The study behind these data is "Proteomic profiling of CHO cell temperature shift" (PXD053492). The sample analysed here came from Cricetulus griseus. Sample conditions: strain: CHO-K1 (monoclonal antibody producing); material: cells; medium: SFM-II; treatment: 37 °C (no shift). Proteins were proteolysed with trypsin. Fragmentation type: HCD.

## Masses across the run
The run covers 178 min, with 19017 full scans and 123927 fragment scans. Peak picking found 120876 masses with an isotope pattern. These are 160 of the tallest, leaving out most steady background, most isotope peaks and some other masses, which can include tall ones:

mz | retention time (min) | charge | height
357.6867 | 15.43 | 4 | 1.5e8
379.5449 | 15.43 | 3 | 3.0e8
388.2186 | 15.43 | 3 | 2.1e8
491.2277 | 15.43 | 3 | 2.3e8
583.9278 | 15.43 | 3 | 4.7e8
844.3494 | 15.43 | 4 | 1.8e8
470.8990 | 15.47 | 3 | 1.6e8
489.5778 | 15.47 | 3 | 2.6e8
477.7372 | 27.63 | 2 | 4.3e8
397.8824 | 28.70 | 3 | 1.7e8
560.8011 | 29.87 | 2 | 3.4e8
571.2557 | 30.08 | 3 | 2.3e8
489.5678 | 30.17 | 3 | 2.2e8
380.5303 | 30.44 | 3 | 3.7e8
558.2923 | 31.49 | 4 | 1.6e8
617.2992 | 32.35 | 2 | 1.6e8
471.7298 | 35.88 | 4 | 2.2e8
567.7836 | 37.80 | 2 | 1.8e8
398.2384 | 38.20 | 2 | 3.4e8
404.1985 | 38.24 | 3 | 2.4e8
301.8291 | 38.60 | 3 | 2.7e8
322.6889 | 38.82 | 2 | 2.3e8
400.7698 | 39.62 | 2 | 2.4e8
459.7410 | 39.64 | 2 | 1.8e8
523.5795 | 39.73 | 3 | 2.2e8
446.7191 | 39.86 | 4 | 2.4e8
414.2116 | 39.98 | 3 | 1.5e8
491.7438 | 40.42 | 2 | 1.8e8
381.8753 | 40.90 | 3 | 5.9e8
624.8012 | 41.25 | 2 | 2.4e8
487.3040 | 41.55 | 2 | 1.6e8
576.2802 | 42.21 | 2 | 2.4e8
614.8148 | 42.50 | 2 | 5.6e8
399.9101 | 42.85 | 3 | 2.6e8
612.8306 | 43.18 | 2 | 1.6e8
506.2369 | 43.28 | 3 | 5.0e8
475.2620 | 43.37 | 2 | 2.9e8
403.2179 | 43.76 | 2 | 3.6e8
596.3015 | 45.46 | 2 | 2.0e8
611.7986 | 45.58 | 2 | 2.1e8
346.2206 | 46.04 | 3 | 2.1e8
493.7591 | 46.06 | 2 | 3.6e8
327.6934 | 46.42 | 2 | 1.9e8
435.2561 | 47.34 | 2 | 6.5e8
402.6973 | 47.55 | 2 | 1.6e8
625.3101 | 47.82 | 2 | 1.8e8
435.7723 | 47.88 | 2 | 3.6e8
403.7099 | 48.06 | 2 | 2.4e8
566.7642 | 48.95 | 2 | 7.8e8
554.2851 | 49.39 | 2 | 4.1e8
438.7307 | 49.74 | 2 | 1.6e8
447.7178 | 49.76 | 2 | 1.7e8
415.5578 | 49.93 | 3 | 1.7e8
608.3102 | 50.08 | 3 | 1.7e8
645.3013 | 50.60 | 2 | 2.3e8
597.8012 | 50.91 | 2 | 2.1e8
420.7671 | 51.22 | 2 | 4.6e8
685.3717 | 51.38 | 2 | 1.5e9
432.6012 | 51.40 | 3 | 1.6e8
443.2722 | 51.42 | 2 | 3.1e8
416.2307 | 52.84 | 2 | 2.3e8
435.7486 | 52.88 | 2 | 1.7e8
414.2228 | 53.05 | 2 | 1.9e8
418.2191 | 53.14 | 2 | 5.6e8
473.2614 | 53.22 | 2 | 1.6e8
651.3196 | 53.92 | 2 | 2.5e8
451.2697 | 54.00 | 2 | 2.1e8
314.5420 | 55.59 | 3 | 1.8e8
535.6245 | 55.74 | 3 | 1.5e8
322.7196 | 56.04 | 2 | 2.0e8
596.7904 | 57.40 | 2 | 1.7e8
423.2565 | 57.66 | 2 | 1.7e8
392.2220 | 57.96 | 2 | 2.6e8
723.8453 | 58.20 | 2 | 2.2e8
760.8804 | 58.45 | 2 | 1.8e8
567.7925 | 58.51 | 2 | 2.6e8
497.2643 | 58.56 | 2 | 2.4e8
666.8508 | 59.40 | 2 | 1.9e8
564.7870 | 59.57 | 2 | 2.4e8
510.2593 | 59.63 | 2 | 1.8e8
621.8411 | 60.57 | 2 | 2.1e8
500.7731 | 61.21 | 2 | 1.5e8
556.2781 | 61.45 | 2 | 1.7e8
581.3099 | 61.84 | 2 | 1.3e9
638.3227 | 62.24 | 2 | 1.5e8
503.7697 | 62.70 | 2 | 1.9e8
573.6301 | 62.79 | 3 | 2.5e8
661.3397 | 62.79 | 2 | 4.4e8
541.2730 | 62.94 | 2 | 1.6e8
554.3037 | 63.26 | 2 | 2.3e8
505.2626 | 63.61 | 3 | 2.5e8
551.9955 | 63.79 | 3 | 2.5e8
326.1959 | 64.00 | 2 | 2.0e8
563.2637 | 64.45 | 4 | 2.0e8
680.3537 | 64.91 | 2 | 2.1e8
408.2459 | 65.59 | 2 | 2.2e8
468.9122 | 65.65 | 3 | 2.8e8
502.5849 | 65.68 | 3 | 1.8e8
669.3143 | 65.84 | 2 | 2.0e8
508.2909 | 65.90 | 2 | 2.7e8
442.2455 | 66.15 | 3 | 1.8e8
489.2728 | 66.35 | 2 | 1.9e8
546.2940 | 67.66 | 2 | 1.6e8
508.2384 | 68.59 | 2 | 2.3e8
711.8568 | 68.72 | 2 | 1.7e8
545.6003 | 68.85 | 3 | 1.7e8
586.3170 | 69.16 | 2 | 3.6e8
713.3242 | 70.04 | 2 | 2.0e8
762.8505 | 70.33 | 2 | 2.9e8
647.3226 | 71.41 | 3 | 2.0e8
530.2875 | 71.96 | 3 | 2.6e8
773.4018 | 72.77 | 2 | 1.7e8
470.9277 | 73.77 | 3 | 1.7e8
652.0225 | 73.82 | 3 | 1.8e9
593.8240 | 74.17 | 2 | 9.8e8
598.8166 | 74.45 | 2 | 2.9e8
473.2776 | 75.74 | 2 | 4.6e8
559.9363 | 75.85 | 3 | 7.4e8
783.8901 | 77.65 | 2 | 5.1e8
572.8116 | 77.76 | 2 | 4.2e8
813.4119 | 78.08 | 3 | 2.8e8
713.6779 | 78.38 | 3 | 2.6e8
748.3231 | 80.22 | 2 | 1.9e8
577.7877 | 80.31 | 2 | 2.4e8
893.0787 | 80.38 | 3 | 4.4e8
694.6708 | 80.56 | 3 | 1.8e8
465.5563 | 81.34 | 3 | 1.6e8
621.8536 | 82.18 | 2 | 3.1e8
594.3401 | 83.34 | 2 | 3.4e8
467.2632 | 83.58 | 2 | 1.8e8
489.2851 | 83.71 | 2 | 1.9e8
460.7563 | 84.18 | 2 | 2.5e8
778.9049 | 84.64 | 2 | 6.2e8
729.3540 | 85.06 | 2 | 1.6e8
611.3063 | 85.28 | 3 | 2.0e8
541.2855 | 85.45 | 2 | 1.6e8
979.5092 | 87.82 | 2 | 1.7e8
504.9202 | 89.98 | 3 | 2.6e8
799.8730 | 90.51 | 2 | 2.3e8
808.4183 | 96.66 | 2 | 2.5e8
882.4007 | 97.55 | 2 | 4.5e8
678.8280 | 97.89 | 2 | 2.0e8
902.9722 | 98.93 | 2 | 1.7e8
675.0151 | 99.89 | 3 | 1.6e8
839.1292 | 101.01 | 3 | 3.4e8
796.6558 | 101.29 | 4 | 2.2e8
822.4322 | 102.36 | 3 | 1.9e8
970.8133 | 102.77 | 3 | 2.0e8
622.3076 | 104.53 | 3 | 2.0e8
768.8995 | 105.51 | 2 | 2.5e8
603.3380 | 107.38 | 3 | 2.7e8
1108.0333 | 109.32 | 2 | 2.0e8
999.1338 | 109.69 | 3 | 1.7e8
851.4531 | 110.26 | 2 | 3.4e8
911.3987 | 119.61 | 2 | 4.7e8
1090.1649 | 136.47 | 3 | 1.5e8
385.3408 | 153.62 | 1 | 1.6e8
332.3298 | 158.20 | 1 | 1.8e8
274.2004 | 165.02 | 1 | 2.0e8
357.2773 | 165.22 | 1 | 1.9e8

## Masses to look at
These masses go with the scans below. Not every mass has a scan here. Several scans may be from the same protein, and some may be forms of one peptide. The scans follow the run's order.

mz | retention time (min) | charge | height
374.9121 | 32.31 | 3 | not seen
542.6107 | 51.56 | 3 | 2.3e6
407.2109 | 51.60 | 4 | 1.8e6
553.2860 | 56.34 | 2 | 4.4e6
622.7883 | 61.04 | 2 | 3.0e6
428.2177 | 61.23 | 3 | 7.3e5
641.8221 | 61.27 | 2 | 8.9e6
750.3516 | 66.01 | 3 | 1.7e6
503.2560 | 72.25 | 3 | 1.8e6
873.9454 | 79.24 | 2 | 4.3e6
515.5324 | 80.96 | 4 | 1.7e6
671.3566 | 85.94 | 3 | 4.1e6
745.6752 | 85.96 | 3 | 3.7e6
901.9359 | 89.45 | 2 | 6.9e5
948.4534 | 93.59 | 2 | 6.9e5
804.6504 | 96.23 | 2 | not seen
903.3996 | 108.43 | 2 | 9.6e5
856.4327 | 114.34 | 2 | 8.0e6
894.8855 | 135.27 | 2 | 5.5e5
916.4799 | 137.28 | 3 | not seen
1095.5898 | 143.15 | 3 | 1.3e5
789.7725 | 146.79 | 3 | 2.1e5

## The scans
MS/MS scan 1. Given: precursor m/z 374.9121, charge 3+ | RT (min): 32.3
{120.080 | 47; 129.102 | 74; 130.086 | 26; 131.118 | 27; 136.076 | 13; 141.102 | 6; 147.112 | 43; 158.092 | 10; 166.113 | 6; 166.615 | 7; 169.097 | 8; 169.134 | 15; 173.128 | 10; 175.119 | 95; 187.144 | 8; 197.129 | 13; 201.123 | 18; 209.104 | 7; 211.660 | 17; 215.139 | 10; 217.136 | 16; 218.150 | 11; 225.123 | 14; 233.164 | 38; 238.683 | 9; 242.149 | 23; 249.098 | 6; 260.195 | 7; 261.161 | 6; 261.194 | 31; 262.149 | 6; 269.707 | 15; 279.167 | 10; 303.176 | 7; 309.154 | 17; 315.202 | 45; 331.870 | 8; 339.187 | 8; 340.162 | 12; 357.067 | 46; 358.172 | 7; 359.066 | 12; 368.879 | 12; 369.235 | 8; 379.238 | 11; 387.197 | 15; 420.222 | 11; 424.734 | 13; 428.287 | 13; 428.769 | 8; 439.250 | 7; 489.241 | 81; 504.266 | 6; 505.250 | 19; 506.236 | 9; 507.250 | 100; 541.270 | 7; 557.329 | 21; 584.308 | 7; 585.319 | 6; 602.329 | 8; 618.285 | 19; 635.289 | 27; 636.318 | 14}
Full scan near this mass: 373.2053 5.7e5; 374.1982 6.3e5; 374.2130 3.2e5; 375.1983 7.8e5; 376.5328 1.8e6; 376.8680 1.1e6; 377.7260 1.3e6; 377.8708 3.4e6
Annotated peaks: 129.102 -> b2^2, 315.202 -> y3, 147.112 -> y1, 130.086 -> y1-NH3, 557.329 -> y5, 201.123 -> y2-NH3, 428.287 -> y4, 218.150 -> y2, 279.167 -> y5^2, 369.235 -> precursor-NH3^3
Candidate peptides:
1) KKPLVELPAK [0.98]

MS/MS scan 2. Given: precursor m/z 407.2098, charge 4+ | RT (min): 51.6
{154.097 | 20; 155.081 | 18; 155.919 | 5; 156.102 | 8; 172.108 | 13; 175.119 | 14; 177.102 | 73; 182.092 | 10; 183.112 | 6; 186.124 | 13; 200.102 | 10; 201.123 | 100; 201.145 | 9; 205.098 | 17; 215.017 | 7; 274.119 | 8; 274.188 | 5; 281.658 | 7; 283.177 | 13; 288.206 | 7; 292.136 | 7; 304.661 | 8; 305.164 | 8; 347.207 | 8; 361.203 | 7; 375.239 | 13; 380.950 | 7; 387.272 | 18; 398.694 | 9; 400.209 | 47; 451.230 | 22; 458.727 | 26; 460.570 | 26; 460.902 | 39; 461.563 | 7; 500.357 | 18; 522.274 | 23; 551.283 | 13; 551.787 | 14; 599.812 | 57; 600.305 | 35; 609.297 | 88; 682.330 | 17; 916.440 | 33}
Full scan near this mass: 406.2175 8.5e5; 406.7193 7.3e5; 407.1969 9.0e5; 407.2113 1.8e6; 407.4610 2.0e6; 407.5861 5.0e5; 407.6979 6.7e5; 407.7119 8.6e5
Annotated peaks: 201.123 -> a2, 599.812 -> y10^2, 400.209 -> y10^3, 916.440 -> y7, 458.727 -> y7^2, 682.330 -> y5, 175.119 -> y1, 551.787 -> y9^2 iso1, 283.177 -> int PGK, 375.239 -> y3, 551.283 -> y9^2, 288.206 -> y2
Candidate peptides:
1) DIQAPGKPHC[Carbamidomethyl]FSLR [0.99]

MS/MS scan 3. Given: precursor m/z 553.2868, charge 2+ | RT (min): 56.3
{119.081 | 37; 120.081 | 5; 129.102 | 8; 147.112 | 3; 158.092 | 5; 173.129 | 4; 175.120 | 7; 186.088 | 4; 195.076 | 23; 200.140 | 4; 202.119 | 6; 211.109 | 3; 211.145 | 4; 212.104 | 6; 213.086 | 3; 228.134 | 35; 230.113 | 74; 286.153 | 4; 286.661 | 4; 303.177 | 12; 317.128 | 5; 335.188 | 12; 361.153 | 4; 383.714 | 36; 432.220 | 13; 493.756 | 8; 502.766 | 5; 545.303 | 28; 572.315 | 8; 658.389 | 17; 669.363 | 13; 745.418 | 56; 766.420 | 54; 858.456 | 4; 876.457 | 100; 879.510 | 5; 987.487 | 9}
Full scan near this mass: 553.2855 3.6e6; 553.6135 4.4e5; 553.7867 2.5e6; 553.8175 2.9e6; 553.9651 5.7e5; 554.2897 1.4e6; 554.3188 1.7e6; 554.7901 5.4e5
Annotated peaks: 876.457 -> y7, 230.113 -> b2, 745.418 -> y6, 545.303 -> y4, 658.389 -> y5, 432.220 -> y3, 303.177 -> y2, 987.487 -> y8-NH3, 493.756 -> y8-H2O^2, 175.120 -> y1, 202.119 -> a2, 212.104 -> b2-H2O, 502.766 -> y8^2, 158.092 -> y1-NH3, 858.456 -> y7-H2O, 361.153 -> b3, 286.153 -> y2-NH3, 213.086 -> b2-NH3
Candidate peptides:
1) TQMSILEQR [0.99]

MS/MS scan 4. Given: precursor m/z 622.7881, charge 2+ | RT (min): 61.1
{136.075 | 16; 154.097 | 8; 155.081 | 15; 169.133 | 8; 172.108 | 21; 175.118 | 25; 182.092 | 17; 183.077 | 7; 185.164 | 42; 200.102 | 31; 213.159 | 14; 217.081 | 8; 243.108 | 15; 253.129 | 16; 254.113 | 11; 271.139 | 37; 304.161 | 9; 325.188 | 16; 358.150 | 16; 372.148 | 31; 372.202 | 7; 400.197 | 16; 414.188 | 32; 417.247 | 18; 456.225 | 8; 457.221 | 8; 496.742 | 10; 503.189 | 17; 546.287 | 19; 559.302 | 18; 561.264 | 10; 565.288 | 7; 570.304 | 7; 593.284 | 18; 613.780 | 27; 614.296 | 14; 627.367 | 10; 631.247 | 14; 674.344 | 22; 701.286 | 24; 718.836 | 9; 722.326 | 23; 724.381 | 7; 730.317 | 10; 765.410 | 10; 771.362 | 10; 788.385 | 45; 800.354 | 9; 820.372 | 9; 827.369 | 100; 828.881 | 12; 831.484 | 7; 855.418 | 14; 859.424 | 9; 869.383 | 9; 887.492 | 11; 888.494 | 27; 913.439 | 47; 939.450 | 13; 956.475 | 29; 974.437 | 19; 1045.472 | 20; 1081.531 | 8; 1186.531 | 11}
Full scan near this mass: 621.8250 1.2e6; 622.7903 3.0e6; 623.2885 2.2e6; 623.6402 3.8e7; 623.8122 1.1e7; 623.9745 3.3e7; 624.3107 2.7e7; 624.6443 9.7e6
Annotated peaks: 827.369 -> y7, 271.139 -> b3, 414.188 -> y7^2, 200.102 -> b2, 372.148 -> y3, 613.780 -> precursor-H2O^2, 722.326 -> int PVQMHE, 172.108 -> a2, 1045.472 -> y9, 974.437 -> y8, 593.284 -> int PVQMH, 182.092 -> b2-H2O, 503.189 -> y4, 325.188 -> int PVQ, 400.197 -> b4-H2O, 253.129 -> b3-H2O, 855.418 -> b8-H2O, 631.247 -> y5, 254.113 -> b3-NH3, 730.317 -> y6, 561.264 -> b10-H2O^2, 496.742 -> b9-H2O^2, 456.225 -> int PVQM, 217.081 -> y2-H2O, 724.381 -> b7-H2O, 183.077 -> b2-NH3
Candidate peptides:
1) QAAFPVQMHES [0.99]

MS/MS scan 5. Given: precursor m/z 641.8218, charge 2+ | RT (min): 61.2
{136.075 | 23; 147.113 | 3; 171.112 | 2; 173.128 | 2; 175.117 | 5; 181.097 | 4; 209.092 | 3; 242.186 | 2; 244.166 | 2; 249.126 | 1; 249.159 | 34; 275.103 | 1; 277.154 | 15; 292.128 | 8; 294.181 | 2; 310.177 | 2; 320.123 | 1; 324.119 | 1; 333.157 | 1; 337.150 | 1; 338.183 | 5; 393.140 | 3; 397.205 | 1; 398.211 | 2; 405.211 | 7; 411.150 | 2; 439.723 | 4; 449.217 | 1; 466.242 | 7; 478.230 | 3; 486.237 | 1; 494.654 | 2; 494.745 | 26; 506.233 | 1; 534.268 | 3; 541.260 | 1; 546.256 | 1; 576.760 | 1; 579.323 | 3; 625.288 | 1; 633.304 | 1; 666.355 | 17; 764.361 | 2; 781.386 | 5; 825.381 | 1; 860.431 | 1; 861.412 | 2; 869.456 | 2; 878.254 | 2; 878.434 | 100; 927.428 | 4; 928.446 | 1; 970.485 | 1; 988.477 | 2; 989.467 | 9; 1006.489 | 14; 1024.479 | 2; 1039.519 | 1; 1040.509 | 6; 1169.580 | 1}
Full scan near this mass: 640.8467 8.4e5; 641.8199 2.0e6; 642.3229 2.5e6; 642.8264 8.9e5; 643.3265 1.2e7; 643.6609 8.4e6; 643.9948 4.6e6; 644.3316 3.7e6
Annotated peaks: 878.434 -> y7, 249.159 -> a2, 494.745 -> y8-H2O^2, 136.075 -> imm. Y, 666.355 -> y5, 277.154 -> b2, 1006.489 -> y8, 989.467 -> y8-NH3, 292.128 -> int YQ, 466.242 -> y3, 405.211 -> b3, 781.386 -> y6, 338.183 -> y2, 175.117 -> y1, 439.723 -> y7^2, 579.323 -> y4, 988.477 -> y8-H2O, 764.361 -> y6-NH3, 861.412 -> y7-NH3, 1169.580 -> y9, 449.217 -> y3-NH3, 928.446 -> b8-NH3, 541.260 -> int PDSLQ, 576.760 -> y9-NH3^2, 633.304 -> precursor-NH3^2, 860.431 -> y7-H2O
Candidate peptides:
1) LYQPDSLQYR [0.99]

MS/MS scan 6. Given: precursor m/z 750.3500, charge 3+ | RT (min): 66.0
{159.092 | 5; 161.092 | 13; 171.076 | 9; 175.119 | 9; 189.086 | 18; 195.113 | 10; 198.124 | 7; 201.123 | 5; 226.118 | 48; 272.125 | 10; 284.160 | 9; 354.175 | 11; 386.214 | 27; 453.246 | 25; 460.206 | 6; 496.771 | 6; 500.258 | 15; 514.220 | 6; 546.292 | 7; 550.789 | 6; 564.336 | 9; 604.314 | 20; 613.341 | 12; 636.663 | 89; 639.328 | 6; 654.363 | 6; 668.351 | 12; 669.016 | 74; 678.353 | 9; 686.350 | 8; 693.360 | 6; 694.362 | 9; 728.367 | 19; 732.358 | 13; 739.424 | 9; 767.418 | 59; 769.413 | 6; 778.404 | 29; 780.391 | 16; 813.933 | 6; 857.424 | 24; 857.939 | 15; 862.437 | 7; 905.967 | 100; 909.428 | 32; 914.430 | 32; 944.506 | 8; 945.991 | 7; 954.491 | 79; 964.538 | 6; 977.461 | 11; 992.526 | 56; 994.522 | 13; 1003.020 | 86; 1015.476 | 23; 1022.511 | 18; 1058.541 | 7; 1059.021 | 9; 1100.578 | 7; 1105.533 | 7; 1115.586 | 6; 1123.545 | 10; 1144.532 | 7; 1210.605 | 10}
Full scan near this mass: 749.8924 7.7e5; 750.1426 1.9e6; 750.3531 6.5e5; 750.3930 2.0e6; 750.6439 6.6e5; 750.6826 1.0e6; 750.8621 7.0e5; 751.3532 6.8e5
Annotated peaks: 914.430 -> y8, 386.214 -> y3, 857.424 -> y7, 1015.476 -> y9, 728.367 -> y6, 189.086 -> b2, 500.258 -> y4, 161.092 -> a2, 613.341 -> y5, 977.461 -> b9, 284.160 -> b3-H2O, 175.119 -> y1, 171.076 -> b2-H2O, 1105.533 -> b10, 1144.532 -> y10, 862.437 -> b8
Candidate peptides:
1) TSLSMKDVDQETGEDLNPNR [0.99]
Apparently also in the isolation window: STTSTIESFAAQEK [z=2] - 546.292 -> y5, 693.360 -> y6, 780.391 -> y7, 909.428 -> y8, 1022.511 -> y9

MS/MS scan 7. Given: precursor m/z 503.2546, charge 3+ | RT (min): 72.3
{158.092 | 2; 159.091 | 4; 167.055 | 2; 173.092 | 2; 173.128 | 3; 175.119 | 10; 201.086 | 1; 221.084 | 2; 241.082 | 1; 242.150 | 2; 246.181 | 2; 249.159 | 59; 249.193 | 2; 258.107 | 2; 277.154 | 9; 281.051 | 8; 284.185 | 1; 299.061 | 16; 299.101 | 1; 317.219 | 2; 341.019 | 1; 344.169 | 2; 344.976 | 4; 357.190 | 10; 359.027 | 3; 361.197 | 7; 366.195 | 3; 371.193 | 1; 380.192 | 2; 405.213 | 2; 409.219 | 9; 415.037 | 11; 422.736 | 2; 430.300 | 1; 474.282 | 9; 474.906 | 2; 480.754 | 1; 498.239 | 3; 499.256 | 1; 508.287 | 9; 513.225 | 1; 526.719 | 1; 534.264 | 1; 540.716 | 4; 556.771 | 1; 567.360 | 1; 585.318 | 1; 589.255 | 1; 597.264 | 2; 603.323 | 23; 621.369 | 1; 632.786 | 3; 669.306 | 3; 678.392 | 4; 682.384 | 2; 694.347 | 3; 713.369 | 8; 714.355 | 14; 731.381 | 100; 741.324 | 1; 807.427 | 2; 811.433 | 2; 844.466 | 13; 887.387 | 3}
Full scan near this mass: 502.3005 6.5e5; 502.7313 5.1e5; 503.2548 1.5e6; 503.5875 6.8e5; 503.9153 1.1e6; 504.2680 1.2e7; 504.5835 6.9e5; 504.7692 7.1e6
Annotated peaks: 175.119 -> y1, 508.287 -> y4, 409.219 -> y3, 678.392 -> y6, 887.387 -> b8, 380.192 -> b3, 158.092 -> y1-NH3, 741.324 -> b6-H2O, 621.369 -> y5
Candidate peptides:
1) EHLYESAGLVFSR [0.90]

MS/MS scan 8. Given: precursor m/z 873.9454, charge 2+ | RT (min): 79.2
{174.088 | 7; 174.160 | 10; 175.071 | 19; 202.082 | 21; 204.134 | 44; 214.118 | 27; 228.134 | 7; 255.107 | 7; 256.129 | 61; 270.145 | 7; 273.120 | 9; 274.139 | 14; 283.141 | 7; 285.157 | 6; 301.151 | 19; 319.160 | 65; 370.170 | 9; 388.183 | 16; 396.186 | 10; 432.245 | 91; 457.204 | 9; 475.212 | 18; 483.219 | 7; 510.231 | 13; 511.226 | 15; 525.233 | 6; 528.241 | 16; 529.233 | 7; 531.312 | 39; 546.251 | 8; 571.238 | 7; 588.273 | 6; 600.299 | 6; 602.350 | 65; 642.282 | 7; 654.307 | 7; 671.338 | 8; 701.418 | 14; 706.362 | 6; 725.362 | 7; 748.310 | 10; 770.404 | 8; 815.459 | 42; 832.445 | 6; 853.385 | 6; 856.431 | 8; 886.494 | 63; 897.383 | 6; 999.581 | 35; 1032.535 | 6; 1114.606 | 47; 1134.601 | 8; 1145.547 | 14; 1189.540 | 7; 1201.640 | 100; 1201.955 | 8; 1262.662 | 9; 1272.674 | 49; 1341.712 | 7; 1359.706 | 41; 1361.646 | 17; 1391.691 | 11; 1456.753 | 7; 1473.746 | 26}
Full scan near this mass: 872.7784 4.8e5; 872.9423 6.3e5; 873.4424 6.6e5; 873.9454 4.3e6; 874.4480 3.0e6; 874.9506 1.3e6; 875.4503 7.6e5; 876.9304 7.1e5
Annotated peaks: 1201.640 -> y12, 432.245 -> y4, 602.350 -> y6, 319.160 -> y3, 886.494 -> y9, 256.129 -> b3-H2O, 1272.674 -> y13, 1114.606 -> y11, 204.134 -> y2, 815.459 -> y8, 1359.706 -> y14, 531.312 -> y5, 999.581 -> y10, 214.118 -> int VN, 1473.746 -> y15, 202.082 -> int NS, 301.151 -> y3-H2O, 175.071 -> b2, 475.212 -> b5, 528.241 -> b6-H2O, 388.183 -> b4, 701.418 -> y7, 1145.547 -> b12, 274.139 -> b3, 748.310 -> b8, 370.170 -> b4-H2O, 273.120 -> int NSA, 457.204 -> b5-H2O, 546.251 -> b6, 174.088 -> int NS-CO, 1341.712 -> y14-H2O, 255.107 -> int NSA-H2O, 285.157 -> int ANV
Candidate peptides:
1) SSVNSASDLANVAVIDGK [0.99]

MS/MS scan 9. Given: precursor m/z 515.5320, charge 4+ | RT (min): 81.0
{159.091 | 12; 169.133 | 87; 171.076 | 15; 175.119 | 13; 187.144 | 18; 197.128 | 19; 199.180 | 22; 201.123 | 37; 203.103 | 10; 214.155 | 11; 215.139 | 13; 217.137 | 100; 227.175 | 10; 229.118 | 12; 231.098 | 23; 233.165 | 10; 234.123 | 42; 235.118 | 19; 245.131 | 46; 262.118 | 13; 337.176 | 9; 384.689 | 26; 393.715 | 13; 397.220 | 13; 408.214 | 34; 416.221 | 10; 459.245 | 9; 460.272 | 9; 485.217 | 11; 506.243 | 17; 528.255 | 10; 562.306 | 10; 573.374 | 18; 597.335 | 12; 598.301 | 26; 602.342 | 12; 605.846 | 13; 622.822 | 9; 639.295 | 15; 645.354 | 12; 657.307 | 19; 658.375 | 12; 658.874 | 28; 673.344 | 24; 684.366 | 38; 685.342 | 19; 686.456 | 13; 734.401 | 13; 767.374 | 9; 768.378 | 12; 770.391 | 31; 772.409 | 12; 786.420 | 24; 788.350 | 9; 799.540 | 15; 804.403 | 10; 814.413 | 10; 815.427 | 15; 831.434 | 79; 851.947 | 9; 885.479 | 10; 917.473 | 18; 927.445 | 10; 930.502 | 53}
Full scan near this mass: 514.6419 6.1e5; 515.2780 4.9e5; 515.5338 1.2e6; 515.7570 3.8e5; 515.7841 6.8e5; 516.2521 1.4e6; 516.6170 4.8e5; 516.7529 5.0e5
Annotated peaks: 217.137 -> a2, 831.434 -> y7, 930.502 -> y8, 245.131 -> b2, 684.366 -> y6, 673.344 -> int PHPVNQ, 734.401 -> y13^2, 605.846 -> b11-H2O^2, 597.335 -> y5, 814.413 -> y7-NH3, 416.221 -> y7^2
Candidate peptides:
1) LMIPHPVNQVVFSAHLEK [0.90]

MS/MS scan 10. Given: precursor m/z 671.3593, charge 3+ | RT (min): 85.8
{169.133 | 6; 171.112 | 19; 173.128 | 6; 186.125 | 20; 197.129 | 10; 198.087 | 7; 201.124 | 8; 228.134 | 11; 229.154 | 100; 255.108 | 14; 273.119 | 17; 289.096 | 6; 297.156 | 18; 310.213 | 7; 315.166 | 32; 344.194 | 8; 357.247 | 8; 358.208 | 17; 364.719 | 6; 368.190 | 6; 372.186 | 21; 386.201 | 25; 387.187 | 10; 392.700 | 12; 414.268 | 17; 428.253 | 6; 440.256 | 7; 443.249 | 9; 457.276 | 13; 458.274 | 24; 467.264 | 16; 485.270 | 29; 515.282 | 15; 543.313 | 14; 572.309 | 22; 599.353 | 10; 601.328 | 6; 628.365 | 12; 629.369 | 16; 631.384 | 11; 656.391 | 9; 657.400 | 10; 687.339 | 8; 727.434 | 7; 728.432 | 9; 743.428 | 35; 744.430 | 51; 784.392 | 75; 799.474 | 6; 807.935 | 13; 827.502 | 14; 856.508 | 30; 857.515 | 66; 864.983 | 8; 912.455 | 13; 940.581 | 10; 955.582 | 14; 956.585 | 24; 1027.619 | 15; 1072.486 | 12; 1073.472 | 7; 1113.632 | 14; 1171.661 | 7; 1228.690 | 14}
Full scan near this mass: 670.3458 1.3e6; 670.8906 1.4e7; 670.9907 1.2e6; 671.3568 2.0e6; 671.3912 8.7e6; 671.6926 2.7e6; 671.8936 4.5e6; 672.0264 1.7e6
Annotated peaks: 784.392 -> y7, 458.274 -> y4, 572.309 -> y5, 358.208 -> int LFP, 827.502 -> b7, 1228.690 -> b10, 912.455 -> y8, 392.700 -> y7^2, 1072.486 -> y9, 631.384 -> b5, 940.581 -> b8, 728.432 -> b6, 344.194 -> y3-NH3, 687.339 -> y6, 310.213 -> int PVL, 440.256 -> y4-H2O, 364.719 -> b6^2
Candidate peptides:
1) LKELFPVLC[Carbamidomethyl]QPDNPSVR [0.99]
Apparently also in the isolation window: LGGSAVISLEGKPL [z=2] - 171.112 -> b2, 228.134 -> b3, 229.154 -> y2, 315.166 -> b4, 357.247 -> y3, 386.201 -> b5, 414.268 -> y4, 485.270 -> b6, 543.313 -> y5, 743.428 -> y7, 856.508 -> y8, 955.582 -> y9

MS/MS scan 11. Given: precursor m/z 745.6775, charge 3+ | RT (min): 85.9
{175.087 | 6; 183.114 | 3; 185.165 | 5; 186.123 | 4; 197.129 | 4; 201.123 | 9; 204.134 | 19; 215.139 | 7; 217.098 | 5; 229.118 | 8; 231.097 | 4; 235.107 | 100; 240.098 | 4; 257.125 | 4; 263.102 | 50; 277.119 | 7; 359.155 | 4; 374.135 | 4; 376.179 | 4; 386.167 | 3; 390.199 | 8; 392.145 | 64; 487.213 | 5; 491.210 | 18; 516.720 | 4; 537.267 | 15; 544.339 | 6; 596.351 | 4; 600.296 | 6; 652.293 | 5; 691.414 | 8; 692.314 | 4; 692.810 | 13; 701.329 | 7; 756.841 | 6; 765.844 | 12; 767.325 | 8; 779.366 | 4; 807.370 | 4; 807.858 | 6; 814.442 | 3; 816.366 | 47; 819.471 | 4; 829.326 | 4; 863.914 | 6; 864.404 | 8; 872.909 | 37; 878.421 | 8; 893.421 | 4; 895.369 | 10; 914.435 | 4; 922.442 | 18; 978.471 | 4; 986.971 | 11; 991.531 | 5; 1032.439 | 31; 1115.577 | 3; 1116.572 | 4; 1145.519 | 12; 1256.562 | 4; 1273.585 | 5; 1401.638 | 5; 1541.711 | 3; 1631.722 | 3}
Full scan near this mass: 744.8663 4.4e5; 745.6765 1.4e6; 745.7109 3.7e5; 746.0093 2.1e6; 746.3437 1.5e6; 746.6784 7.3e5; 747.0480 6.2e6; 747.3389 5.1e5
Annotated peaks: 235.107 -> a2, 392.145 -> b3, 263.102 -> b2, 816.366 -> y14^2, 872.909 -> y15^2, 1032.439 -> y9, 204.134 -> y2, 922.442 -> y16^2, 491.210 -> b4, 537.267 -> y5, 692.810 -> y12-NH3^2, 1145.519 -> y10, 765.844 -> y13^2, 986.971 -> y17^2, 895.369 -> y8, 201.123 -> int EV-CO, 864.404 -> y15-NH3^2, 390.199 -> y4, 229.118 -> int EV, 767.325 -> y7, 701.329 -> y12^2, 215.139 -> int IT, 277.119 -> int FE, 756.841 -> y13-H2O^2, 863.914 -> y15-H2O^2, 807.858 -> y14-NH3^2, 652.293 -> y6, 487.213 -> int TEQQ, 1273.585 -> y11, 1401.638 -> y12, 257.125 -> int QQ, 186.123 -> y2-H2O, 516.720 -> y9^2, 1256.562 -> y11-NH3, 359.155 -> int TEQ, 807.370 -> y14-H2O^2, 231.097 -> int TE, 374.135 -> b3-H2O, 692.314 -> y12-H2O^2, 197.129 -> int IT-H2O, 1631.722 -> y14, 386.167 -> int EQQ
Candidate peptides:
1) DFEVITEQQIHQDDFGEGK [0.99]

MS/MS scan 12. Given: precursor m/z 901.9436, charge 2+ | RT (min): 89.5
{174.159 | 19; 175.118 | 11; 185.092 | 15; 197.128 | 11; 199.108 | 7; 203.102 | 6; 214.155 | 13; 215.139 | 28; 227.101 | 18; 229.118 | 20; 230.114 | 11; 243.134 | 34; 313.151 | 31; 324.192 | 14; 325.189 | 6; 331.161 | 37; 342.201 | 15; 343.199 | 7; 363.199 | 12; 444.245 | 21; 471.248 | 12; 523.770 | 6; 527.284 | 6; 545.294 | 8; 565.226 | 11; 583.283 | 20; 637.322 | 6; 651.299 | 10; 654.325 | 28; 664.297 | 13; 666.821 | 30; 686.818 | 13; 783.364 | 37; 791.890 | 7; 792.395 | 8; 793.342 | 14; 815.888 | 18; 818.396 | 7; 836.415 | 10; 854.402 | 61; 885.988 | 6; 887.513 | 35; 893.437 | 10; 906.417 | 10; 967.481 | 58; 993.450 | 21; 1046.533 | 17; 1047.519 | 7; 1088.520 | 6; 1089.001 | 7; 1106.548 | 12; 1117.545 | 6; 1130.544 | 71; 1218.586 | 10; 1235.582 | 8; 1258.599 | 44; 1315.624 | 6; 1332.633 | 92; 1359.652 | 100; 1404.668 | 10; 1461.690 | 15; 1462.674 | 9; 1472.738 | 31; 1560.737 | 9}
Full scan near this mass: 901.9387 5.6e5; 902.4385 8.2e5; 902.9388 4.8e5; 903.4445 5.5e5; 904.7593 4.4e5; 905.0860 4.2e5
Annotated peaks: 1359.652 -> y12, 1130.544 -> y10, 854.402 -> y8, 967.481 -> y9, 1258.599 -> y11, 783.364 -> y7, 331.161 -> b3, 313.151 -> b3-H2O, 1472.738 -> y13, 215.139 -> int IT, 654.325 -> y6, 444.245 -> b4, 583.283 -> y5, 185.092 -> b2-H2O, 363.199 -> y3, 197.128 -> int IT-H2O, 175.118 -> y1, 230.114 -> int TQ, 893.437 -> precursor-NH3^2, 836.415 -> b7, 792.395 -> y14-NH3^2, 545.294 -> b5, 818.396 -> b7-H2O, 791.890 -> y14-H2O^2, 343.199 -> int TQI, 527.284 -> b5-H2O, 325.189 -> int TQI-H2O, 203.102 -> b2
Candidate peptides:
1) TTQITQYLAEAGYTSR [0.99]

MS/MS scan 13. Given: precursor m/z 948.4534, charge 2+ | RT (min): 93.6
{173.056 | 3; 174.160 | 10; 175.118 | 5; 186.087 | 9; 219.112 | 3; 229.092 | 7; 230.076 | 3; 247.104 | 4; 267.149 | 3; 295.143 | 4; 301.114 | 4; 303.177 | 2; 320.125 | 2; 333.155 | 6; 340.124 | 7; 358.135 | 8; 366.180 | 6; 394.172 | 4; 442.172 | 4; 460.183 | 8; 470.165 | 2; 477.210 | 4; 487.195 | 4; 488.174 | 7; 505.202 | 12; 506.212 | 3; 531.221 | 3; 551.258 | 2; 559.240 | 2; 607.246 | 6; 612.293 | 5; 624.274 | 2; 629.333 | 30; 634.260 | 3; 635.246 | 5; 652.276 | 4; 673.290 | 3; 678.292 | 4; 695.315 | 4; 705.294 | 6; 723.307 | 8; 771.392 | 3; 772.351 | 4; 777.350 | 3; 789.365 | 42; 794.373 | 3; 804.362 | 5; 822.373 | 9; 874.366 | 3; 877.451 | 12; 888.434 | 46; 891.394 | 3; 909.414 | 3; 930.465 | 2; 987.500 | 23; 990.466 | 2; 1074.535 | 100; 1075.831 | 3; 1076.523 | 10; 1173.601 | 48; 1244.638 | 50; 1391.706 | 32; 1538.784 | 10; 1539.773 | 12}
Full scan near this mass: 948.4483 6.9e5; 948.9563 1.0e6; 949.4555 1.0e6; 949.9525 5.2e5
Annotated peaks: 1074.535 -> y10, 1244.638 -> y12, 1173.601 -> y11, 888.434 -> y8, 789.365 -> y7, 1391.706 -> y13, 629.333 -> y6, 987.500 -> y9, 505.202 -> b5, 1538.784 -> y14, 186.087 -> int GQ, 822.373 -> b8, 723.307 -> b7, 358.135 -> b4, 340.124 -> b4-H2O, 488.174 -> b5-NH3, 705.294 -> b7-H2O, 333.155 -> int GQF, 366.180 -> int FFA, 175.118 -> y1, 804.362 -> b8-H2O, 635.246 -> b6-NH3, 652.276 -> b6, 301.114 -> int DGQ, 477.210 -> a5, 695.315 -> a7, 487.195 -> b5-H2O, 295.143 -> int FF, 267.149 -> int FF-CO, 891.394 -> b9-H2O, 909.414 -> b9, 173.056 -> b2, 230.076 -> b3, 219.112 -> int FA, 634.260 -> b6-H2O, 624.274 -> a6, 990.466 -> b10-H2O, 303.177 -> y3
Candidate peptides:
1) GDGQFFAVSVVC[Carbamidomethyl]PQTGAR [0.99]

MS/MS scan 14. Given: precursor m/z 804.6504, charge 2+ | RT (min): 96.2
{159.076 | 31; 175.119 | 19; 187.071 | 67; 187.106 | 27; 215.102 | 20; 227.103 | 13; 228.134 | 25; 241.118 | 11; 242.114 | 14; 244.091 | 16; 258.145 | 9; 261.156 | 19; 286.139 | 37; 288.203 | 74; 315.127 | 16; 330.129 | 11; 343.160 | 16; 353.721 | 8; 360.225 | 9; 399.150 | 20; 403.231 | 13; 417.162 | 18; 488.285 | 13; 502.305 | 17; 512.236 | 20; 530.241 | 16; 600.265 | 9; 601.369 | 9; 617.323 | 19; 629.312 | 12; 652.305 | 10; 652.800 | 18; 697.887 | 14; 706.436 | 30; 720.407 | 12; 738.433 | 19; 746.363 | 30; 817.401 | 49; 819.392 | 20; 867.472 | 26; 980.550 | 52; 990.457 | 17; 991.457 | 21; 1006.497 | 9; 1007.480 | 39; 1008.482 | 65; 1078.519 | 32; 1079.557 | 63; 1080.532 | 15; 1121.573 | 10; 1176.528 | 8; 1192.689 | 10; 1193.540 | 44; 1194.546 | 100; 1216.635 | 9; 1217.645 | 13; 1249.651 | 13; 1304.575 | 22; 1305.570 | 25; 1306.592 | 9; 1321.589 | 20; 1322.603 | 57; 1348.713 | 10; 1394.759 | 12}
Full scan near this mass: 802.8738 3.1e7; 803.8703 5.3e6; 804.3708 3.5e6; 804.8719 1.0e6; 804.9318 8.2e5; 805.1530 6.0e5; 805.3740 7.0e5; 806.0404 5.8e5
Annotated peaks: nothing assigned
Candidate peptides: unknown

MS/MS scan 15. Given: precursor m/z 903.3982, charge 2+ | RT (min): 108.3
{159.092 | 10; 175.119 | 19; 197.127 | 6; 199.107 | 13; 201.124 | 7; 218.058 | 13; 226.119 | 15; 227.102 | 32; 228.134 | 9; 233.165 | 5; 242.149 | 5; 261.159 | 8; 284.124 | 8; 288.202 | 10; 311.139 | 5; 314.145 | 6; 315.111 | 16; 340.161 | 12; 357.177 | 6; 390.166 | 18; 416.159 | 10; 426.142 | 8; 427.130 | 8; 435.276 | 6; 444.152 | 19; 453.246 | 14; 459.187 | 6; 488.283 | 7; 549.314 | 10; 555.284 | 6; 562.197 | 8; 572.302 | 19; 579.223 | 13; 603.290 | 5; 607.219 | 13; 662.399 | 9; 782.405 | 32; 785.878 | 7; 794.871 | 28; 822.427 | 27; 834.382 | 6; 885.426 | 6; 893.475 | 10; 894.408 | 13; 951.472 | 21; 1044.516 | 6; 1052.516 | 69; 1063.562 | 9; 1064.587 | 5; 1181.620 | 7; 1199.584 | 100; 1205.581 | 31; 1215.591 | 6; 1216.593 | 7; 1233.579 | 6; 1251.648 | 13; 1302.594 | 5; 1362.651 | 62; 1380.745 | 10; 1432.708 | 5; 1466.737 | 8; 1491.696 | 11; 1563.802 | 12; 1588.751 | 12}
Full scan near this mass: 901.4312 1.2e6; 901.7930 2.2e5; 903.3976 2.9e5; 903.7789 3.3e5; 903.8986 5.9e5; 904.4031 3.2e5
Annotated peaks: 1199.584 -> y9, 1052.516 -> y8, 1362.651 -> y10, 227.102 -> int PE, 794.871 -> y12^2, 822.427 -> y6, 951.472 -> y7, 175.119 -> y1, 444.152 -> b4, 390.166 -> int PEY, 315.111 -> b3, 607.219 -> b5, 894.408 -> precursor-H2O^2, 579.223 -> a5, 218.058 -> b2, 199.107 -> int PE-CO, 1588.751 -> y12, 1491.696 -> y11, 549.314 -> y4, 416.159 -> a4, 288.202 -> y2, 662.399 -> y5, 228.134 -> int LN, 284.124 -> int GPE, 261.159 -> int FI, 426.142 -> b4-H2O, 785.878 -> y12-H2O^2, 488.283 -> int LNFI, 435.276 -> y3, 311.139 -> int YF, 233.165 -> int FI-CO
Candidate peptides:
1) C[Carbamidomethyl]GPEYFTEC[Carbamidomethyl]LNFIR [0.99]

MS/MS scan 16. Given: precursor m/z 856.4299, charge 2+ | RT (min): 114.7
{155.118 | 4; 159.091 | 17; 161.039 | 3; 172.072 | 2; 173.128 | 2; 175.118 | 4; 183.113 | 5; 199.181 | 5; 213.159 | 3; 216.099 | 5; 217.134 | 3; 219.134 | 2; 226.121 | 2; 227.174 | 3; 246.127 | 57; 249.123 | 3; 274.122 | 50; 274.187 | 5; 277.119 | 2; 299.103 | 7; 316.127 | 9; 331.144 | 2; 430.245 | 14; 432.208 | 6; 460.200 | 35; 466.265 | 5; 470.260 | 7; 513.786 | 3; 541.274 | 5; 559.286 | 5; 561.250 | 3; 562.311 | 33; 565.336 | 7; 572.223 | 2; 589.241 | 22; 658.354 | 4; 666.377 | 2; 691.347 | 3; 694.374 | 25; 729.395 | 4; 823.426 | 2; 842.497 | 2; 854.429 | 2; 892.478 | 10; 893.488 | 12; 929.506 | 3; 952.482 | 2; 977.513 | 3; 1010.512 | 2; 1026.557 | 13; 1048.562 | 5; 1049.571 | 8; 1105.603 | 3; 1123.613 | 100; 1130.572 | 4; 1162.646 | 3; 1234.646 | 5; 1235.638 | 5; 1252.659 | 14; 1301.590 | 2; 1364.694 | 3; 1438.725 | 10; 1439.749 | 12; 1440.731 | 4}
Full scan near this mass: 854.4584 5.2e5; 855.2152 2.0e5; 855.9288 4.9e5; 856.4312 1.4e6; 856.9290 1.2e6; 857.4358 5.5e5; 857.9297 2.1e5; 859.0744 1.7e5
Annotated peaks: 1123.613 -> y10, 246.127 -> a2, 274.122 -> b2, 460.200 -> b3, 562.311 -> y10^2, 589.241 -> b4, 159.091 -> imm. W, 430.245 -> y3, 1252.659 -> y11, 1026.557 -> y9, 1438.725 -> y12, 316.127 -> int WE, 565.336 -> int PPSLAV, 432.208 -> a3, 1235.638 -> y11-NH3, 1234.646 -> y11-H2O, 466.265 -> int PPSLA, 541.274 -> y4-H2O, 559.286 -> y4, 729.395 -> y6, 658.354 -> y5, 513.786 -> y9^2, 929.506 -> y8, 1105.603 -> y10-H2O, 561.250 -> a4
Candidate peptides:
1) C[Carbamidomethyl]LWEPPSLAVEPWK [0.99]

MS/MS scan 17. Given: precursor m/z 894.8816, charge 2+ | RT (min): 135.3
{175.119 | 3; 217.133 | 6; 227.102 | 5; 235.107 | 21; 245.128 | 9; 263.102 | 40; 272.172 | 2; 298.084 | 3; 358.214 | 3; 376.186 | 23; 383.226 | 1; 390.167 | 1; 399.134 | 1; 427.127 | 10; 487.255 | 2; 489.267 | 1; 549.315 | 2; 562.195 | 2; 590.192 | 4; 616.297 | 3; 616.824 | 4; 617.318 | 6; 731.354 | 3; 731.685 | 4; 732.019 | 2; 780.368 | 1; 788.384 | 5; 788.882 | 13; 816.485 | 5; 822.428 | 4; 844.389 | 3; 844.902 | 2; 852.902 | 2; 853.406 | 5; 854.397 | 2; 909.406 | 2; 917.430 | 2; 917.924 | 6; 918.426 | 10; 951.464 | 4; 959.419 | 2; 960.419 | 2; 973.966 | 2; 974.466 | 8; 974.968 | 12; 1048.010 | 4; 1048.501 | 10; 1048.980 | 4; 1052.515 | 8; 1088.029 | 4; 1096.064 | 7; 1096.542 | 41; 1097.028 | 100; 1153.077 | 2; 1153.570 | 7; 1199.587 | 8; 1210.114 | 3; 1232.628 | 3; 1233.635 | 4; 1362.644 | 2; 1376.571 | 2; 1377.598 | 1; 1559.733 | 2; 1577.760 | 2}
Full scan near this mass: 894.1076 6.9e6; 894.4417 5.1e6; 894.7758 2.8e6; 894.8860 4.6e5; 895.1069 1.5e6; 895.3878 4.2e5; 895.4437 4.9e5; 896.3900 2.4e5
Annotated peaks: 427.127 -> b4, 1199.587 -> y9, 1052.515 -> y8, 822.428 -> y6, 951.464 -> y7, 590.192 -> b5, 298.084 -> b3, 175.119 -> y1, 1362.644 -> y10, 562.195 -> a5, 549.315 -> y4, 399.134 -> a4
Candidate peptides:
1) C[Pyro-carbamidomethyl]GPEYFTEC[Carbamidomethyl]LNFIR [0.40]
2) none of these [0.60]

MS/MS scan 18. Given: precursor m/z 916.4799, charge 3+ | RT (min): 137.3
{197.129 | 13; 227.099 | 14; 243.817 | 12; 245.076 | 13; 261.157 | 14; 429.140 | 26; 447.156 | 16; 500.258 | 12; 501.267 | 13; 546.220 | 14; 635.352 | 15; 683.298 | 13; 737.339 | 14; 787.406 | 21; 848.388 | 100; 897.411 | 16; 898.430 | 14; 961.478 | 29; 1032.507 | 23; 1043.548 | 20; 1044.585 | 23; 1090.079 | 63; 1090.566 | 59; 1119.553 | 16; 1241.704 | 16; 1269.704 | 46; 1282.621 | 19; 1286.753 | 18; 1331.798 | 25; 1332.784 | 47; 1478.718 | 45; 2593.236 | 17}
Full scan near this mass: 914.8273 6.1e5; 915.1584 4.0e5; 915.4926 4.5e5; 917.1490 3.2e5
Annotated peaks: 848.388 -> y7, 1090.079 -> y19^2, 1269.704 -> b12, 1478.718 -> y13, 961.478 -> y8, 1032.507 -> y9, 787.406 -> y14-H2O^2, 1043.548 -> b10, 1282.621 -> y11, 1119.553 -> y10, 197.129 -> int VP
Candidate peptides:
1) SLGPDVPELIILPVYSALPSEMQTR plus a sodium ion in place of a proton (+21.982 Da), site not determined [0.40]
2) none of these [0.60]

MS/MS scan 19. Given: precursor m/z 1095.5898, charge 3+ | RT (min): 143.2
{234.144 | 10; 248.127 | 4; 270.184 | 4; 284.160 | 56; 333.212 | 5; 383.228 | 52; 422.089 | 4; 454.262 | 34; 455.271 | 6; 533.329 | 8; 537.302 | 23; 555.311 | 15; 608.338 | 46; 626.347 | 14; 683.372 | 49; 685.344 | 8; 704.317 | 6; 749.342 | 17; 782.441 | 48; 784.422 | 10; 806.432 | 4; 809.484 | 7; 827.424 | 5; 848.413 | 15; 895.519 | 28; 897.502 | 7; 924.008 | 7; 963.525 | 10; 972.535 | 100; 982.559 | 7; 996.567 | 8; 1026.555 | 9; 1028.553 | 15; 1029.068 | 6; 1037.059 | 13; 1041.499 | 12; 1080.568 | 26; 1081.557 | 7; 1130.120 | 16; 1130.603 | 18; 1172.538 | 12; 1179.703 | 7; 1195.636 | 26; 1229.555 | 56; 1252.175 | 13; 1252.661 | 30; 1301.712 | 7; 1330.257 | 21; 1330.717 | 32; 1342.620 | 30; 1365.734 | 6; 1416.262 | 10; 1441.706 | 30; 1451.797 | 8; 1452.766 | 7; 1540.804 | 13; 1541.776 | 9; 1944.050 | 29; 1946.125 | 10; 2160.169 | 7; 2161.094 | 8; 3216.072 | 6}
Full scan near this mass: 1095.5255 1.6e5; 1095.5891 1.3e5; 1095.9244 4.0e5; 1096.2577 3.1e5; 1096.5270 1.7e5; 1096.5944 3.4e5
Annotated peaks: 972.535 -> y18^2, 284.160 -> b3, 383.228 -> b4, 683.372 -> b8, 782.441 -> b9, 608.338 -> b7-H2O, 454.262 -> b5, 1944.050 -> y18, 895.519 -> b10, 1195.636 -> y22^2, 1080.568 -> y20^2, 537.302 -> b6-H2O, 1130.120 -> y21^2, 555.311 -> b6, 1028.553 -> y19-NH3^2, 626.347 -> b7, 1037.059 -> y19^2, 1252.175 -> y23^2, 1416.262 -> y27^2, 234.144 -> y2, 963.525 -> y18-H2O^2, 1026.555 -> b11, 533.329 -> y5, 1451.797 -> y28^2, 1179.703 -> y10, 2160.169 -> y20, 809.484 -> y7, 924.008 -> y17^2, 1301.712 -> y24^2, 1365.734 -> y26^2, 333.212 -> y3
Candidate peptides:
1) [Acetyl]-AVAVATAGVLMVSEPGPAEELAKLEYLSLVSK [0.99]
Apparently also in the isolation window: AGYTEQVVIGMDVAASEFFR [z=2] - 749.342 -> b7, 848.413 -> b8, 1041.499 -> y9, 1172.538 -> y10, 1229.555 -> y11, 1441.706 -> y13

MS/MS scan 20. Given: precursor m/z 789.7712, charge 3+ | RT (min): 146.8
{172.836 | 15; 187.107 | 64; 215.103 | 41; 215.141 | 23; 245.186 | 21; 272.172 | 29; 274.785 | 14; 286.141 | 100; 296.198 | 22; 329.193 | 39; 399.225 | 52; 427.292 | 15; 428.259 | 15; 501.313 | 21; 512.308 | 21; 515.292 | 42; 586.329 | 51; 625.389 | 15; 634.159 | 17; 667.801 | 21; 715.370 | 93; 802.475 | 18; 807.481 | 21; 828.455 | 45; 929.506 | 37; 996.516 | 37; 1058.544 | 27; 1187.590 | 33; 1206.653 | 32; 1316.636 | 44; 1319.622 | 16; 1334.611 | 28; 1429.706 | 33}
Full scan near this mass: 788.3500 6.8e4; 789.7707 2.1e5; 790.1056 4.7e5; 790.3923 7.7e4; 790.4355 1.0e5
Annotated peaks: 286.141 -> b3, 715.370 -> y7, 187.107 -> a2, 399.225 -> b4, 586.329 -> y6, 828.455 -> y8, 1316.636 -> y12, 515.292 -> y5, 215.103 -> b2, 329.193 -> y3, 929.506 -> y9, 1187.590 -> y11, 1429.706 -> y13, 272.172 -> y2, 1058.544 -> y10, 215.141 -> int LT, 512.308 -> b5, 625.389 -> b6, 428.259 -> y4, 427.292 -> int ILTV
Candidate peptides:
1) DVALILTVLLEEETLEASVGPR [0.99]

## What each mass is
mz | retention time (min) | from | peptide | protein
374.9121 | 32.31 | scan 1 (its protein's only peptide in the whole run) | KKPLVELPAK | Orc6 (rests on one peptide)
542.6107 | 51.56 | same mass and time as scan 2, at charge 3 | DIQAPGKPHC[Carbamidomethyl]FSLR | Elp1
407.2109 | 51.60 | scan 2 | DIQAPGKPHC[Carbamidomethyl]FSLR | Elp1
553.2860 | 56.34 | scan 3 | TQMSILEQR | ATP-dependent RNA helicase DHX8 (A0A8C2MST9)
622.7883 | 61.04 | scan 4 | QAAFPVQMHES | Elp1
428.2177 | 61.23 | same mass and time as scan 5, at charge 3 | LYQPDSLQYR | Elp1
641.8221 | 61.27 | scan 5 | LYQPDSLQYR | Elp1
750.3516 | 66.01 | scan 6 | TSLSMKDVDQETGEDLNPNR | ATP-dependent RNA helicase DHX8 (A0A8C2MST9)
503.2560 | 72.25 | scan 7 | EHLYESAGLVFSR | Elp1
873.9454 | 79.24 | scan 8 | SSVNSASDLANVAVIDGK | Elp1
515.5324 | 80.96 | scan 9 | LMIPHPVNQVVFSAHLEK | Elp1
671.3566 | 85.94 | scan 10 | LKELFPVLC[Carbamidomethyl]QPDNPSVR | ATP-dependent RNA helicase DHX8 (A0A8C2MST9)
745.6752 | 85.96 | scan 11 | DFEVITEQQIHQDDFGEGK | Elp1
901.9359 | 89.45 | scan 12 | TTQITQYLAEAGYTSR | ATP-dependent RNA helicase DHX8 (A0A8C2MST9)
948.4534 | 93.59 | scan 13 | GDGQFFAVSVVC[Carbamidomethyl]PQTGAR | Elp1
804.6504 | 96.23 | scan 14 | unknown | -
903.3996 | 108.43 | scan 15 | C[Carbamidomethyl]GPEYFTEC[Carbamidomethyl]LNFIR | Elp1
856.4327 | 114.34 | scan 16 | C[Carbamidomethyl]LWEPPSLAVEPWK | Elp1
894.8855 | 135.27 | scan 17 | C[Pyro-carbamidomethyl]GPEYFTEC[Carbamidomethyl]LNFIR (only a guess) | Elp1, if the peptide is right
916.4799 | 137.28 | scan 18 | SLGPDVPELIILPVYSALPSEMQTR with a sodium ion in place of a proton (+21.982 Da) (unlocalised) (only a guess) | ATP-dependent RNA helicase DHX8 (A0A8C2MST9), if the peptide is right
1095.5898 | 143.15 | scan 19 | [Acetyl]-AVAVATAGVLMVSEPGPAEELAKLEYLSLVSK | ATP-dependent RNA helicase DHX8 (A0A8C2MST9)
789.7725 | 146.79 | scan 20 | DVALILTVLLEEETLEASVGPR | Torsin-1A-interacting protein 1 (G3H7J2)

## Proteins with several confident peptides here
- Scans 2, 4, 5, 7, 8, 9, 11, 13, 15 and 16: 10 peptides of Elongator complex protein 1 (Elp1, G3H9F5). These scans cover residues 14-27, 139-157, 177-187, 202-219, 380-397, 418-435, 581-594, 953-966, 977-986 and 999-1011 of its 1331 residues. Scan 17 may belong here too.
- Scans 3, 6, 10, 12 and 19: 5 peptides of ATP-dependent RNA helicase DHX8 (A0A8C2MST9). These scans cover residues 2-33, 115-131, 343-362, 566-574 and 607-622 of its 1232 residues. Scan 18 may belong here too.